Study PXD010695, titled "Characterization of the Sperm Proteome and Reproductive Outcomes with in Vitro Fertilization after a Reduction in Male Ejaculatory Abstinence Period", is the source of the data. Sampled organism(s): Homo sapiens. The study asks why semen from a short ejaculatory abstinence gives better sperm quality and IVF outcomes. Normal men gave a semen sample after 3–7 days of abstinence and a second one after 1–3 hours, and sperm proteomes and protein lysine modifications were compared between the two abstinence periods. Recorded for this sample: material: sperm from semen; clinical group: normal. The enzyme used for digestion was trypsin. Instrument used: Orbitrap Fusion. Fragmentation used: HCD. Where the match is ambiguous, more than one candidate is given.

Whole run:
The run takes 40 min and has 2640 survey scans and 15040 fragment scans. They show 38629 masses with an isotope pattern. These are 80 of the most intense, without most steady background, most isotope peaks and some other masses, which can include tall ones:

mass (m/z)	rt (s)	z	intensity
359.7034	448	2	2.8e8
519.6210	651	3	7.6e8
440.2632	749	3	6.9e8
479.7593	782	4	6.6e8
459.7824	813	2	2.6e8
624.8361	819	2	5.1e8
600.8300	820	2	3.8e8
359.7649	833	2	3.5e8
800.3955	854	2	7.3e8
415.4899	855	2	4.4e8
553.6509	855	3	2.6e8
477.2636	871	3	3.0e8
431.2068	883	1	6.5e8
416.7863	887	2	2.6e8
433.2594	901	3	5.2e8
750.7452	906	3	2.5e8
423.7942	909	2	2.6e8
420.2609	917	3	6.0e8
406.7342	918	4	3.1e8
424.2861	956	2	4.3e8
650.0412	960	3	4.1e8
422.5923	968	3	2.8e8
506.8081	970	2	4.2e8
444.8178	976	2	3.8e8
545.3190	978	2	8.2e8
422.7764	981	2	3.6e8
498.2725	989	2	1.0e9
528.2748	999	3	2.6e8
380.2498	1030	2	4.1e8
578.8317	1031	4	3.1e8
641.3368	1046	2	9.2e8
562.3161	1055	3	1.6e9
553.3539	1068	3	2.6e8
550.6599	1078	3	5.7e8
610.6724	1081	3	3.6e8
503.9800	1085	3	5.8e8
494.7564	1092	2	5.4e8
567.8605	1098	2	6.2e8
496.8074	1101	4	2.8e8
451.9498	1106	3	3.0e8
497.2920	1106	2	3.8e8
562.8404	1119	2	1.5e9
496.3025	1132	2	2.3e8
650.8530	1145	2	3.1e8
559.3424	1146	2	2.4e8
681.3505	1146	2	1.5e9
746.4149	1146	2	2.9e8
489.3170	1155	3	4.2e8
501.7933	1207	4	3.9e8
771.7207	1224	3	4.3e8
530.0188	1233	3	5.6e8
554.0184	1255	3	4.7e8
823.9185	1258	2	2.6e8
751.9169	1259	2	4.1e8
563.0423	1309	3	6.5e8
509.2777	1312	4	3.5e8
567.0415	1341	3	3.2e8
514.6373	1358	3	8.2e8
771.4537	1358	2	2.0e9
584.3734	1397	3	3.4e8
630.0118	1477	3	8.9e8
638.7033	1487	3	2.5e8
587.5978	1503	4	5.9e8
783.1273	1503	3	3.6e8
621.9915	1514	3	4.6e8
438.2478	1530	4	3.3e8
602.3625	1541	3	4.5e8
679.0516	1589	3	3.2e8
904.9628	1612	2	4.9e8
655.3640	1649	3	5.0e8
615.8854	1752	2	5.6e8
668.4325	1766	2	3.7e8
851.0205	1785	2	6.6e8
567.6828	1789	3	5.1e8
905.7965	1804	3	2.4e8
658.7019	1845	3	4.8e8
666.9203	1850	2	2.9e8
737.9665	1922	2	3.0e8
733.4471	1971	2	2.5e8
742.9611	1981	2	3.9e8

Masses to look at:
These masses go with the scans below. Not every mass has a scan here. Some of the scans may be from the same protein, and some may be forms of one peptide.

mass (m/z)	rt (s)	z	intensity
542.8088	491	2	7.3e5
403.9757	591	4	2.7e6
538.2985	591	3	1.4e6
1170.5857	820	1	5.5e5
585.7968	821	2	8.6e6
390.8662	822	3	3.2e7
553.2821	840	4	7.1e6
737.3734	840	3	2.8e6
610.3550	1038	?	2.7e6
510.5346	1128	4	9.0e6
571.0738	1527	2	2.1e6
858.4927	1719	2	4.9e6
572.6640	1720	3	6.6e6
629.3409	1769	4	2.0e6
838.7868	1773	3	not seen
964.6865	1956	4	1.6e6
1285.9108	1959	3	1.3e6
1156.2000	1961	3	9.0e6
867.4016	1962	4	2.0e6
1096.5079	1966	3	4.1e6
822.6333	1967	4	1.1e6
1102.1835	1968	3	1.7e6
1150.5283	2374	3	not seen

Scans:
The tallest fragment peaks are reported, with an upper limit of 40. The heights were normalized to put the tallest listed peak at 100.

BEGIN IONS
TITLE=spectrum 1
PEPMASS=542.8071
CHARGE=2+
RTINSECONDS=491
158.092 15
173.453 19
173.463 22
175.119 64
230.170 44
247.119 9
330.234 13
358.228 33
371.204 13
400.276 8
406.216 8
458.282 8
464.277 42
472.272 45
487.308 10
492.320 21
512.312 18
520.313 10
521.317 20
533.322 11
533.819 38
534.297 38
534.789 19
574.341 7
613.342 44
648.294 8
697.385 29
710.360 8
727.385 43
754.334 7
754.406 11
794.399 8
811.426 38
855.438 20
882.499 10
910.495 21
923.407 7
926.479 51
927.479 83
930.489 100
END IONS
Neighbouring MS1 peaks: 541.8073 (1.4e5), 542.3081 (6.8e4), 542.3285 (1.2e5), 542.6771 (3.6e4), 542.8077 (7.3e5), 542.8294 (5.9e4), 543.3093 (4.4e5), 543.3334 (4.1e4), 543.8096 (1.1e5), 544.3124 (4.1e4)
Call: (tmt)-QNPQGGVR (prob. 99%)
Peak labels: {"y_1": 175.12, "b_2": 472.27, "intact tag": 230.17, "y_6": 613.34, "y_7": 727.39, "b_6": 811.43, "precursor-NH3++": 534.30, "b_1": 358.23, "b_4": 697.39, "b_7": 910.50, "y_1-NH3": 158.09, "y_4-NH3": 371.20, "a_1": 330.23, "b_5": 754.41, "a_7": 882.50, "y_7-NH3": 710.36, "b_6-NH3": 794.40}

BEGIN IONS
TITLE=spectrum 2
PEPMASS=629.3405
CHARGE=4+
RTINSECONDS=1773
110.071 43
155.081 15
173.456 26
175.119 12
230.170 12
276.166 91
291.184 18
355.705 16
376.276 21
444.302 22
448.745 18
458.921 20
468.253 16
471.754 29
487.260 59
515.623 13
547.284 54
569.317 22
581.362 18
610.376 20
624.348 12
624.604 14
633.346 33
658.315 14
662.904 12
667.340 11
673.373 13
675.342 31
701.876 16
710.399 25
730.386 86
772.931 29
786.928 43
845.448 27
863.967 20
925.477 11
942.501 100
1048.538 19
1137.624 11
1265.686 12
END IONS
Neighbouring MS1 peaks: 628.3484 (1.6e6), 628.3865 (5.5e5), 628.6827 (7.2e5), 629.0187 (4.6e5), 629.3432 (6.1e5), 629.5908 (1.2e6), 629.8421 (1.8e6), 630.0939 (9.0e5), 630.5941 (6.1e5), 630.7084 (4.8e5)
Call: (tmt)-TLHEWLQQHGIPGLQGVDTR (prob. 99%)
Peak labels: {"y_9": 942.50, "y_2": 276.17, "b_10++": 730.39, "b_10+++": 487.26, "y_5": 547.28, "imm H": 110.07, "b_11++": 786.93, "b_8++": 633.35, "y_6": 675.34, "y_9++": 471.75, "y_8": 845.45, "b_4": 710.40, "b_2": 444.30, "b_7++": 569.32, "b_13++": 863.97, "b_5++": 448.75, "b_3": 581.36, "b_3++": 291.18, "b_9++": 701.88, "b_4++": 355.71, "b_9+++": 468.25, "internal-PG": 155.08, "y_6-NH3": 658.32, "y_1": 175.12, "b_8": 1265.69, "intact tag": 230.17, "b_7": 1137.62, "y_9-NH3": 925.48}

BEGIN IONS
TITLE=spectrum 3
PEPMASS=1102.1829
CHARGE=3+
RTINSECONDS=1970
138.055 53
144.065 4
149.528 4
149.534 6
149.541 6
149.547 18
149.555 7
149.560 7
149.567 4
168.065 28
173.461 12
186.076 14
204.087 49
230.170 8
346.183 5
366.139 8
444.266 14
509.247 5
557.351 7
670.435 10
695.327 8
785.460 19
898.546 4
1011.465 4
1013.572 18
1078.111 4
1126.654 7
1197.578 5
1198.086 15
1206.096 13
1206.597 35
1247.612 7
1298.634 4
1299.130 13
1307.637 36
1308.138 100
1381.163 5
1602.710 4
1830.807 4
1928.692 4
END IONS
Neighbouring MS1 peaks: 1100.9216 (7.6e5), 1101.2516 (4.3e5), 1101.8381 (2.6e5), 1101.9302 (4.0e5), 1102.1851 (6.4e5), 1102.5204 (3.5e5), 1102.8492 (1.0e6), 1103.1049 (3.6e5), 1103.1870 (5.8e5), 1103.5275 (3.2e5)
Call: (tmt)-VDLIDLDLC(cam)NSTQWYNGR, glycosylated (about 892 Da of glycan, composition uncertain), taking the precursor as the M+1 isotope peak (prob. 90%)
Peak labels: {"Y1++ 13C": 1308.14, "HexNAc fragment oxonium": 138.06, "HexNAc oxonium": 204.09, "Y1++": 1307.64, "Y0++ 13C": 1206.60, "HexNAc-2H2O oxonium": 168.07, "b_5": 785.46, "b_7": 1013.57, "HexNAc-H2O oxonium": 186.08, "b_2": 444.27, "Y0++": 1206.10, "b_4": 670.44, "HexHexNAc oxonium": 366.14, "intact tag": 230.17, "y_5": 695.33, "b_3": 557.35, "b_8": 1126.65, "y_4": 509.25, "y_3": 346.18, "b_6": 898.55, "HexNAc fragment oxonium": 144.07, "y_8": 1011.47}

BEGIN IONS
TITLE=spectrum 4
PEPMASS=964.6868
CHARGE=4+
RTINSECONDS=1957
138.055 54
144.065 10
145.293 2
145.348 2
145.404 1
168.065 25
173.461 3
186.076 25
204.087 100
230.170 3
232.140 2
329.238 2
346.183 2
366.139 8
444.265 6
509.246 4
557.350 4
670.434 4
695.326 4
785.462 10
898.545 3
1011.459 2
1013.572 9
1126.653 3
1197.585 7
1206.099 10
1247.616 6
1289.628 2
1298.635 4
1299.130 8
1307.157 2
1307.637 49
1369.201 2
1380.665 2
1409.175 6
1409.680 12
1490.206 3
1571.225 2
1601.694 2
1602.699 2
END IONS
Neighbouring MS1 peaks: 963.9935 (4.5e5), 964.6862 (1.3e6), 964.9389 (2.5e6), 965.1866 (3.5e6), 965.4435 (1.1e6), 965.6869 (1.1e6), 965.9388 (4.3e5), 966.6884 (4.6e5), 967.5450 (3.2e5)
Call: (tmt)-VDLIDLDLC(cam)N(HexNAc4Hex3Fuc1)STQWYNGR (prob. 90%)
Peak labels: {"HexNAc oxonium": 204.09, "HexNAc fragment oxonium": 138.06, "Y1++": 1307.64, "HexNAc-H2O oxonium": 186.08, "HexNAc-2H2O oxonium": 168.07, "Y2++ 13C": 1409.68, "Y0++": 1206.10, "b_5": 785.46, "HexNAc fragment oxonium": 144.07, "b_7": 1013.57, "HexHexNAc oxonium": 366.14, "b_2": 444.27, "Y2++": 1409.18, "b_4": 670.43, "y_4": 509.25, "y_5": 695.33, "b_3": 557.35, "b_8": 1126.65, "intact tag": 230.17, "Y3++": 1490.21, "b_6": 898.55, "y_3": 346.18, "b_1": 329.24, "Y1+Fuc++": 1380.67, "y_8": 1011.46, "y_2": 232.14, "Y4++": 1571.23}

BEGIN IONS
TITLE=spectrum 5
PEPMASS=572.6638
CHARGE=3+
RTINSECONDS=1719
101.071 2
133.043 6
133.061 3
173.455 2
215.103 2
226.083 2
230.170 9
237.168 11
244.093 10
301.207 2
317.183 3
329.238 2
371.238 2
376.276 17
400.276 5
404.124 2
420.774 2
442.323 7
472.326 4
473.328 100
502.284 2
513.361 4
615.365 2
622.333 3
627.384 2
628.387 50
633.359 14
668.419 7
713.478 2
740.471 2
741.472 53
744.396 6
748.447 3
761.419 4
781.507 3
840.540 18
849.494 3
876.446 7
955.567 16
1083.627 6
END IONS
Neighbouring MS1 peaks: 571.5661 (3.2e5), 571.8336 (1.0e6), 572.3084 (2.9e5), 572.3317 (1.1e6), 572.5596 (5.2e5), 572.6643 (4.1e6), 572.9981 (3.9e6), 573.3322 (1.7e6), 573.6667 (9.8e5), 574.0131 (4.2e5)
Call: (tmt)-AVLDLVDQC(cam)PK(tmt) (prob. 99%)
Peak labels: {"y_2": 473.33, "b_5": 741.47, "b_4": 628.39, "b_6": 840.54, "y_1": 376.28, "b_7": 955.57, "y_3": 633.36, "y_2++": 237.17, "internal-DQ": 244.09, "intact tag": 230.17, "y_5": 876.45, "imm C(cam)": 133.04, "y_4-NH3": 744.40, "b_8": 1083.63, "b_2": 400.28, "b_3": 513.36, "y_4": 761.42, "y_3++": 317.18, "a_5": 713.48, "b_1": 301.21, "internal-VD": 215.10, "internal-DQC(cam)": 404.12, "imm Q": 101.07}

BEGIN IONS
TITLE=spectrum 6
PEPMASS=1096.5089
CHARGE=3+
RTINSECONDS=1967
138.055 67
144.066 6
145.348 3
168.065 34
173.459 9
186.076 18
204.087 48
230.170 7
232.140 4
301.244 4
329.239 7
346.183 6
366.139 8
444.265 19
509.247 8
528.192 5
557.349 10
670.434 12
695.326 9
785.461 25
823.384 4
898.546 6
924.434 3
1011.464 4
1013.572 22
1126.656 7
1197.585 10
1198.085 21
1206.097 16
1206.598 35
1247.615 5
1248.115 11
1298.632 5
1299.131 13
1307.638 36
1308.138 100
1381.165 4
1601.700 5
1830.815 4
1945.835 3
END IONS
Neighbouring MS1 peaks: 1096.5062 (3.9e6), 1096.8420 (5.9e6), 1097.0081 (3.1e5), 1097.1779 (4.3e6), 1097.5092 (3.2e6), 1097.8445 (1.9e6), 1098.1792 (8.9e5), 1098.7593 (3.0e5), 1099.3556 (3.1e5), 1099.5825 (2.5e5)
Call: (tmt)-VDLIDLDLC(cam)NSTQWYNGR carrying about 876 Da of N-glycan of unsettled composition (prob. 90%)
Peak labels: {"Y1++ 13C": 1308.14, "HexNAc fragment oxonium": 138.06, "HexNAc oxonium": 204.09, "Y1++": 1307.64, "Y0++ 13C": 1206.60, "HexNAc-2H2O oxonium": 168.07, "b_5": 785.46, "b_7": 1013.57, "b_2": 444.27, "HexNAc-H2O oxonium": 186.08, "Y0++": 1206.10, "b_4": 670.43, "b_3": 557.35, "y_5": 695.33, "HexHexNAc oxonium": 366.14, "y_4": 509.25, "intact tag": 230.17, "b_8": 1126.66, "b_1": 329.24, "y_3": 346.18, "b_6": 898.55, "HexNAc fragment oxonium": 144.07, "Hex2HexNAc oxonium": 528.19, "a_1": 301.24, "y_8": 1011.46, "y_2": 232.14, "y_6": 823.38, "y_7": 924.43}

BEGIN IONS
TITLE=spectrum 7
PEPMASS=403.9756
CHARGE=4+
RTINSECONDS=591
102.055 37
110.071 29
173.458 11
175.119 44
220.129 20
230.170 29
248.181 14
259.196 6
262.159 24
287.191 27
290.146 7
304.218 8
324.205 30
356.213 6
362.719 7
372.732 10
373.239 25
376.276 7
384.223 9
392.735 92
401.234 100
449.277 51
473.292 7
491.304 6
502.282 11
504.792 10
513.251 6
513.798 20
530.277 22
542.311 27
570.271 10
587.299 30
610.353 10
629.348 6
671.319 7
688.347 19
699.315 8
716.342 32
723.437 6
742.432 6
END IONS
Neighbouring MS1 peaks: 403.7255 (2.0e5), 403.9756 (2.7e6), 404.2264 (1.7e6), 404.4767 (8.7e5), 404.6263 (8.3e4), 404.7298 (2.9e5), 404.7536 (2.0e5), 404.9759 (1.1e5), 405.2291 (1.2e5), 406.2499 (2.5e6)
Call: (tmt)-GNEGEIHK(tmt)DR (prob. 99%)
Peak labels: {"b_2": 401.23, "y_4++": 392.74, "y_5++": 449.28, "y_1": 175.12, "imm E": 102.06, "b_5": 716.34, "b_4": 587.30, "y_3++": 324.21, "intact tag": 230.17, "imm H": 110.07, "y_7++": 542.31, "b_1": 287.19, "a_2": 373.24, "y_4+++": 262.16, "b_3": 530.28, "y_6++": 513.80, "a_5": 688.35, "a_3": 502.28, "internal-HK(tmt)D": 610.35, "y_6-H2O++": 504.79, "b_4-NH3": 570.27, "y_4-NH3++": 384.22, "b_5-NH3": 699.32, "y_2": 290.15, "internal-K(tmt)D": 473.29, "internal-IHK(tmt)D": 723.44, "b_3-NH3": 513.25, "a_1": 259.20}

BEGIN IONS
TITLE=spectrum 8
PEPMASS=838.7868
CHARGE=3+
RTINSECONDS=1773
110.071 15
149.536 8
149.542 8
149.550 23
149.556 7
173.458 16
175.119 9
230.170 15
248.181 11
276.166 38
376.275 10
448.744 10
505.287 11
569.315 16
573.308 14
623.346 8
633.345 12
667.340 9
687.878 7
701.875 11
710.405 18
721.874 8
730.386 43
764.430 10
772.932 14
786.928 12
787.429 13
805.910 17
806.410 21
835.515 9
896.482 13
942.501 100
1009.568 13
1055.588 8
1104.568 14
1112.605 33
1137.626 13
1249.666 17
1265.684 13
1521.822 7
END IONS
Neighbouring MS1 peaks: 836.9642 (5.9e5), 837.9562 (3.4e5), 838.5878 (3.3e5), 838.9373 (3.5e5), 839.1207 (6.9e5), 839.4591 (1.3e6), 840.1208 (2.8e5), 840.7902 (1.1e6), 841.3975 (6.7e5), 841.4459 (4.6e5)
The same neutral mass as scan 2, at another charge and at about the same time. Shared peaks include that scan's b_8, b_8++, b_9++, b_10++, b_11++, y_1, y_2 and y_9.
Call: (tmt)-TLHEWLQQHGIPGLQGVDTR (prob. 99%)
Peak labels: {"y_9": 942.50, "b_10++": 730.39, "y_2": 276.17, "y_11": 1112.61, "b_4": 710.41, "y_12": 1249.67, "b_7++": 569.32, "intact tag": 230.17, "imm H": 110.07, "b_6": 1009.57, "b_8": 1265.68, "b_7": 1137.63, "b_11++ 13C": 787.43, "b_5": 896.48, "b_8++": 633.35, "b_11++": 786.93, "b_9++": 701.88, "b_6++": 505.29, "b_5++": 448.74, "y_1": 175.12, "b_10-NH3++": 721.87, "y_10": 1055.59}

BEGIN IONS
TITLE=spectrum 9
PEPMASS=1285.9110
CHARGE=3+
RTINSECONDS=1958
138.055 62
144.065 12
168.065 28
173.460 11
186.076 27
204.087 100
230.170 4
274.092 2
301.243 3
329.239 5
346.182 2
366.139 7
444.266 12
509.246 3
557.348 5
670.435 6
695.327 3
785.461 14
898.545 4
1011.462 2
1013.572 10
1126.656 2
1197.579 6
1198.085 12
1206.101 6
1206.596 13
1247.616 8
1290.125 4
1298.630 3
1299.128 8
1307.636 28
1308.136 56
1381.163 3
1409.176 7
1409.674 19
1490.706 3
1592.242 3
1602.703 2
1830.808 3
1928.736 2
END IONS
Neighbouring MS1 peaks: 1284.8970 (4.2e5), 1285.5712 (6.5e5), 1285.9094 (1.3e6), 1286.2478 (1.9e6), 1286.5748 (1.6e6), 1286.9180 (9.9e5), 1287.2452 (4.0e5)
Call: (tmt)-VDLIDLDLC(cam)NSTQWYNGR with an N-glycan of about 1445 Da, composition not settled (prob. 90%)
Peak labels: {"HexNAc oxonium": 204.09, "HexNAc fragment oxonium": 138.06, "Y1++ 13C": 1308.14, "HexNAc-2H2O oxonium": 168.07, "Y1++": 1307.64, "HexNAc-H2O oxonium": 186.08, "Y2++ 13C": 1409.67, "b_5": 785.46, "Y0++ 13C": 1206.60, "HexNAc fragment oxonium": 144.07, "b_2": 444.27, "b_7": 1013.57, "HexHexNAc oxonium": 366.14, "Y2++": 1409.18, "Y0++": 1206.10, "b_4": 670.44, "b_3": 557.35, "b_1": 329.24, "b_6": 898.55, "intact tag": 230.17, "y_4": 509.25, "y_5": 695.33, "a_1": 301.24, "y_8": 1011.46, "b_8": 1126.66, "y_3": 346.18}

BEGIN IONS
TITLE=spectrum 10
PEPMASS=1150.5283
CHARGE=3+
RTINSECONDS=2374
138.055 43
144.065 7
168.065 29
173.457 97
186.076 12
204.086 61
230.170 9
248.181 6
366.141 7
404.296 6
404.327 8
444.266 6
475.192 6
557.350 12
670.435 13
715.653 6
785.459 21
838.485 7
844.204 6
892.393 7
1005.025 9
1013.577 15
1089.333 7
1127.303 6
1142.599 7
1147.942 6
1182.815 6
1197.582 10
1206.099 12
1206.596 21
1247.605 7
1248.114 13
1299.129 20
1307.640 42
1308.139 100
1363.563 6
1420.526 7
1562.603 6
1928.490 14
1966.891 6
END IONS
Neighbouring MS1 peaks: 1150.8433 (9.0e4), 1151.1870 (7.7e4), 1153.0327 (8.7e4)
Call: (tmt)-VDLIDLDLC(cam)NSTQWYNGR plus an N-glycan near 1038 Da; its composition is open (prob. 90%)
Peak labels: {"Y1++ 13C": 1308.14, "HexNAc oxonium": 204.09, "HexNAc fragment oxonium": 138.06, "Y1++": 1307.64, "HexNAc-2H2O oxonium": 168.07, "Y0++ 13C": 1206.60, "b_5": 785.46, "b_7": 1013.58, "b_4": 670.44, "Y0++": 1206.10, "HexNAc-H2O oxonium": 186.08, "b_3": 557.35, "intact tag": 230.17, "HexHexNAc oxonium": 366.14, "HexNAc fragment oxonium": 144.07, "b_2": 444.27}

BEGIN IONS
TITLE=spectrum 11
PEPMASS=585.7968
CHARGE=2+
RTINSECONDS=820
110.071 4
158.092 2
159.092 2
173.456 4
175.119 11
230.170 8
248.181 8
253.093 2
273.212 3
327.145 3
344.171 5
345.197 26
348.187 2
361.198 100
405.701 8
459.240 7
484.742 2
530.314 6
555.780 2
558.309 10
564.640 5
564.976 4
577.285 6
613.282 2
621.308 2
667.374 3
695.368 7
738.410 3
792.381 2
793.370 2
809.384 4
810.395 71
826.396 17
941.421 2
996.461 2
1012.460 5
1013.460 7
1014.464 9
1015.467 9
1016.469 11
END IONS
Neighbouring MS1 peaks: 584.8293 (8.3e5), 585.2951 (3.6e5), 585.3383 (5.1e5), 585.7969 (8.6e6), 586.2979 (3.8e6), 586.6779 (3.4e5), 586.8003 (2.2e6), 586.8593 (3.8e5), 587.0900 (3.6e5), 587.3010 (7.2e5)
Call: (tmt)-N(deam)NVHDWR (prob. 99%)
Peak labels: {"y_2": 361.20, "b_5": 810.40, "b_1": 345.20, "y_6": 826.40, "y_1": 175.12, "b_3": 558.31, "b_5++": 405.70, "intact tag": 230.17, "b_4": 695.37, "b_2": 459.24, "precursor-NH3++": 577.29, "a_3": 530.31, "y_2-NH3": 344.17, "imm H": 110.07, "a_4": 667.37, "b_4++": 348.19, "y_1-NH3": 158.09, "imm W": 159.09, "y_4": 613.28, "internal-HD": 253.09, "b_5-H2O": 792.38, "b_5-NH3": 793.37}

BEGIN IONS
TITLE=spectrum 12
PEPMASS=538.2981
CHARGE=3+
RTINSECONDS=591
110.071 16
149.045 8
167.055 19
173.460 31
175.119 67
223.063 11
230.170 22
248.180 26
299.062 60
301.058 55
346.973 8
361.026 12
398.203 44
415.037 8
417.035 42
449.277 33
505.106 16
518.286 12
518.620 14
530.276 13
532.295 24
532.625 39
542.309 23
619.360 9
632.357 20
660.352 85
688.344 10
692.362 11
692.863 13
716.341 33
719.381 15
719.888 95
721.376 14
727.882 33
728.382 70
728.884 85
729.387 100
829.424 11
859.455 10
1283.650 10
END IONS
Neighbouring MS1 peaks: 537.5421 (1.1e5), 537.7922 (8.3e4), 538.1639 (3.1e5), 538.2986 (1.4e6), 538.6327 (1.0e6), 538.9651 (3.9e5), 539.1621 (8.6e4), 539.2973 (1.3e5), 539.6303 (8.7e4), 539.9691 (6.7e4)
The same neutral mass as scan 7, at another charge and at about the same time. Shared peaks include scan 7's b_3, b_5, y_1, y_5++ and y_7++.
Call: (tmt)-GNEGEIHK(tmt)DR (prob. 90%)
Peak labels: {"b_9++": 719.89, "y_1": 175.12, "precursor-NH3+++": 532.63, "b_5": 716.34, "y_5++": 449.28, "precursor-H2O+++": 532.30, "y_7++": 542.31, "intact tag": 230.17, "imm H": 110.07, "b_3": 530.28, "b_6": 829.42, "a_5": 688.34}

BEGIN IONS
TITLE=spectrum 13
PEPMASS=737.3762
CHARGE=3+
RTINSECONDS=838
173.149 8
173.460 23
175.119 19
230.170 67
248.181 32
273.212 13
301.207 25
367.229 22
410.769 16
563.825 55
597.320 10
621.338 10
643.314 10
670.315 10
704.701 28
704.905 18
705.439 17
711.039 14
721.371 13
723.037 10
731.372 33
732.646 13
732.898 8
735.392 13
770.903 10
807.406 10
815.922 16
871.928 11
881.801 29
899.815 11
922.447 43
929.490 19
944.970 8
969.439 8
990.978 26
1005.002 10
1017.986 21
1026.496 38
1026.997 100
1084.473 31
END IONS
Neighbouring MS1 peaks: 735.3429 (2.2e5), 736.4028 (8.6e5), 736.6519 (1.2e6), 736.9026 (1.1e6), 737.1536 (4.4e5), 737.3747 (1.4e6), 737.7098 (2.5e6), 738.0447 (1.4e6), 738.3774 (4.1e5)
Call: (tmt)-HTENEEDK(tmt)VSSSSFR (prob. 99%)
Peak labels: {"intact tag": 230.17, "y_8++": 563.83, "y_14++": 922.45, "precursor-H2O+++": 731.37, "b_7": 1084.47, "b_1": 367.23, "y_1": 175.12, "b_8++": 721.37, "y_13++": 871.93, "y_12++": 807.41, "b_9++": 770.90, "y_9++": 621.34, "b_3": 597.32, "y_6": 670.32, "b_13++": 944.97, "b_6": 969.44}

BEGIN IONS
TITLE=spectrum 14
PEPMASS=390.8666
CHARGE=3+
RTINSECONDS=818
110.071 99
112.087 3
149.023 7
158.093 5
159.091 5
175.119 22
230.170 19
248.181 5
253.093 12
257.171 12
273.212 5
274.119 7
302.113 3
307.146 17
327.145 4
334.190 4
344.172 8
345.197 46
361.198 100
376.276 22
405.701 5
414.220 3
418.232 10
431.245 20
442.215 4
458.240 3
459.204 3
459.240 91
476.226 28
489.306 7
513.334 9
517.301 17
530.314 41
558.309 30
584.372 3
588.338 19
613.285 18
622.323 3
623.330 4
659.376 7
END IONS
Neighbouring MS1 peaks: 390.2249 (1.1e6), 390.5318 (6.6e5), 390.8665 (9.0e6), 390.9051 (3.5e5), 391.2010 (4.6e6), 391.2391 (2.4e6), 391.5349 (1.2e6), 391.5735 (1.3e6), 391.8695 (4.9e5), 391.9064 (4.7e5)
The same neutral mass as scan 11, at another charge and at about the same time. The peaks in common include scan 11's b_1, b_2, b_3, b_5++, y_1, y_2 and y_4.
Call: (tmt)-N(deam)NVHDWR (prob. 95%)
Peak labels: {"y_2": 361.20, "imm H": 110.07, "b_2": 459.24, "b_1": 345.20, "a_3": 530.31, "b_3": 558.31, "y_3": 476.23, "y_1": 175.12, "a_2": 431.25, "intact tag": 230.17, "y_4": 613.29, "y_4++": 307.15, "internal-HD": 253.09, "y_2-NH3": 344.17, "internal-DW-CO": 274.12, "y_1-NH3": 158.09, "b_5++": 405.70, "imm W": 159.09, "b_2-NH3": 442.22, "imm R-NH3": 112.09, "internal-DW": 302.11}

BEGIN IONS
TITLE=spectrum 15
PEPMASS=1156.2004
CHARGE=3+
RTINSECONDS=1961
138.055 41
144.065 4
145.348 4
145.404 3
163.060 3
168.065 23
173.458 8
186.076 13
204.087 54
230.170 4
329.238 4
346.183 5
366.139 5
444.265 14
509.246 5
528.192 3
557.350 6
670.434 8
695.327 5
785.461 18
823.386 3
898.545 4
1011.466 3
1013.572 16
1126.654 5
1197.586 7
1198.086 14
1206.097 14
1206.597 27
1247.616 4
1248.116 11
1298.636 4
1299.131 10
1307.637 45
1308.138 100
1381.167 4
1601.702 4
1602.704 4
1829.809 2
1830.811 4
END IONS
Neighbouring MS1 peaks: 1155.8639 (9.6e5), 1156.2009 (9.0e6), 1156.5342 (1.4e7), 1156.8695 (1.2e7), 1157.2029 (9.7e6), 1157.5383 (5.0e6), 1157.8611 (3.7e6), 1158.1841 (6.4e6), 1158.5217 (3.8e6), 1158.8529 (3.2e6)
Call: (tmt)-VDLIDLDLC(cam)NSTQWYNGR carrying about 1054 Da of N-glycan of unsettled composition, taking the precursor as the M+1 isotope peak (prob. 90%)
Peak labels: {"Y1++ 13C": 1308.14, "HexNAc oxonium": 204.09, "Y1++": 1307.64, "HexNAc fragment oxonium": 138.06, "Y0++ 13C": 1206.60, "HexNAc-2H2O oxonium": 168.07, "b_5": 785.46, "b_7": 1013.57, "Y0++": 1206.10, "b_2": 444.27, "HexNAc-H2O oxonium": 186.08, "b_4": 670.43, "b_3": 557.35, "y_4": 509.25, "y_5": 695.33, "HexHexNAc oxonium": 366.14, "b_8": 1126.65, "y_3": 346.18, "b_1": 329.24, "HexNAc fragment oxonium": 144.07, "b_6": 898.55, "intact tag": 230.17, "y_8": 1011.47, "y_6": 823.39, "Hex2HexNAc oxonium": 528.19}

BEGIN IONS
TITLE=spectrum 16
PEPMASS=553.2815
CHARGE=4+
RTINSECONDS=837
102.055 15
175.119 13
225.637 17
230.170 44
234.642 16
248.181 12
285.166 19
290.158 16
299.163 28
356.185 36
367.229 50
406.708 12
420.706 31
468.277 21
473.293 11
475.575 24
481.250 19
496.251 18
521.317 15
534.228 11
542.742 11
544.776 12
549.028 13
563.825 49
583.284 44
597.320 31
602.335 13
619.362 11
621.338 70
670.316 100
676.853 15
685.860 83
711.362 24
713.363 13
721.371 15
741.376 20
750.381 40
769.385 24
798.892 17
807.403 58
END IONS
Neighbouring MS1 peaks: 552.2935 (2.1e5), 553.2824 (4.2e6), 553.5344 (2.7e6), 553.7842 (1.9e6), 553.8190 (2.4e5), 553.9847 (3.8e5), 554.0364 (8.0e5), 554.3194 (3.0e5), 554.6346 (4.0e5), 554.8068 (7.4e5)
The same neutral mass as scan 13, at another charge and at about the same time. Shared peaks include scan 13's b_1, b_3, b_8++, y_1, y_6, y_8++, y_9++ and y_12++.
Call: (tmt)-HTENEEDK(tmt)VSSSSFR (prob. 99%)
Peak labels: {"y_6": 670.32, "y_10++": 685.86, "y_9++": 621.34, "y_12++": 807.40, "b_1": 367.23, "y_8++": 563.83, "intact tag": 230.17, "y_5": 583.28, "y_11++": 750.38, "b_4++": 356.19, "b_5++": 420.71, "b_3": 597.32, "b_3++": 299.16, "b_4": 711.36, "y_7": 769.39, "b_2": 468.28, "y_11-H2O++": 741.38, "b_8+++": 481.25, "y_4": 496.25, "b_2-H2O++": 225.64, "y_12-NH3++": 798.89, "b_2++": 234.64, "b_3-H2O++": 290.16, "imm E": 102.06, "y_10-H2O++": 676.85, "b_8++": 721.37, "precursor-NH3++++": 549.03, "internal-EDK(tmt)": 602.34, "y_1": 175.12, "b_7++": 542.74, "internal-DK(tmt)": 473.29, "b_7-NH3++": 534.23}

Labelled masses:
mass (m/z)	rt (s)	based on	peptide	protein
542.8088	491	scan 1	(tmt)-QNPQGGVR	ACR
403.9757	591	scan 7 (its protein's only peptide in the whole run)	(tmt)-GNEGEIHK(tmt)DR	RND2 (rests on one peptide)
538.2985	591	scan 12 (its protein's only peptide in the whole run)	(tmt)-GNEGEIHK(tmt)DR	RND2 (rests on one peptide)
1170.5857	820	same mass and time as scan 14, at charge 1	(tmt)-N(deam)NVHDWR	ACR
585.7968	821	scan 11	(tmt)-N(deam)NVHDWR	ACR
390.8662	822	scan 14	(tmt)-N(deam)NVHDWR	ACR
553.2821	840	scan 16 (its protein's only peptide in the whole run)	(tmt)-HTENEEDK(tmt)VSSSSFR	COASY (rests on one peptide)
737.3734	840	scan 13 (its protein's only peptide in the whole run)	(tmt)-HTENEEDK(tmt)VSSSSFR	COASY (rests on one peptide)
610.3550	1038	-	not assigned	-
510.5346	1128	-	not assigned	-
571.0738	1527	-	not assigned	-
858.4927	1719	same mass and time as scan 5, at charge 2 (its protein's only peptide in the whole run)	(tmt)-AVLDLVDQC(cam)PK(tmt)	CMPK2 (rests on one peptide)
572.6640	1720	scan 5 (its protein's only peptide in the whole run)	(tmt)-AVLDLVDQC(cam)PK(tmt)	CMPK2 (rests on one peptide)
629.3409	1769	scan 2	(tmt)-TLHEWLQQHGIPGLQGVDTR	CAD
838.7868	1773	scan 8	(tmt)-TLHEWLQQHGIPGLQGVDTR	CAD
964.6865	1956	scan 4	(tmt)-VDLIDLDLC(cam)N(HexNAc4Hex3Fuc1)STQWYNGR	ACR
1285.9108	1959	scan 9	(tmt)-VDLIDLDLC(cam)NSTQWYNGR carrying about 1445 Da of N-glycan of unsettled composition	ACR
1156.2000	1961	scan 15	(tmt)-VDLIDLDLC(cam)NSTQWYNGR, glycosylated (about 1054 Da of glycan, composition uncertain), taking the precursor as the M+1 isotope peak	ACR
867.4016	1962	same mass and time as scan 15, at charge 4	(tmt)-VDLIDLDLC(cam)NSTQWYNGR carrying about 1054 Da of N-glycan of unsettled composition, taking the precursor as the M+1 isotope peak	ACR
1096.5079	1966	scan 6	(tmt)-VDLIDLDLC(cam)NSTQWYNGR plus an N-glycan near 876 Da; its composition is open	ACR
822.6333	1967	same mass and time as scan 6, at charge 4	(tmt)-VDLIDLDLC(cam)NSTQWYNGR, glycosylated (about 876 Da of glycan, composition uncertain)	ACR
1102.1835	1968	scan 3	(tmt)-VDLIDLDLC(cam)NSTQWYNGR with an N-glycan of about 892 Da, composition not settled, taking the precursor as the M+1 isotope peak	ACR
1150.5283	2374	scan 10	(tmt)-VDLIDLDLC(cam)NSTQWYNGR, glycosylated (about 1038 Da of glycan, composition uncertain)	ACR

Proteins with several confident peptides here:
- Scans 1, 3, 4, 6, 9, 10, 11, 14 and 15: 3 peptides of Acrosin (ACR, P10323). These scans cover residues 35-42, 94-100 and 201-218 of its 421 residues.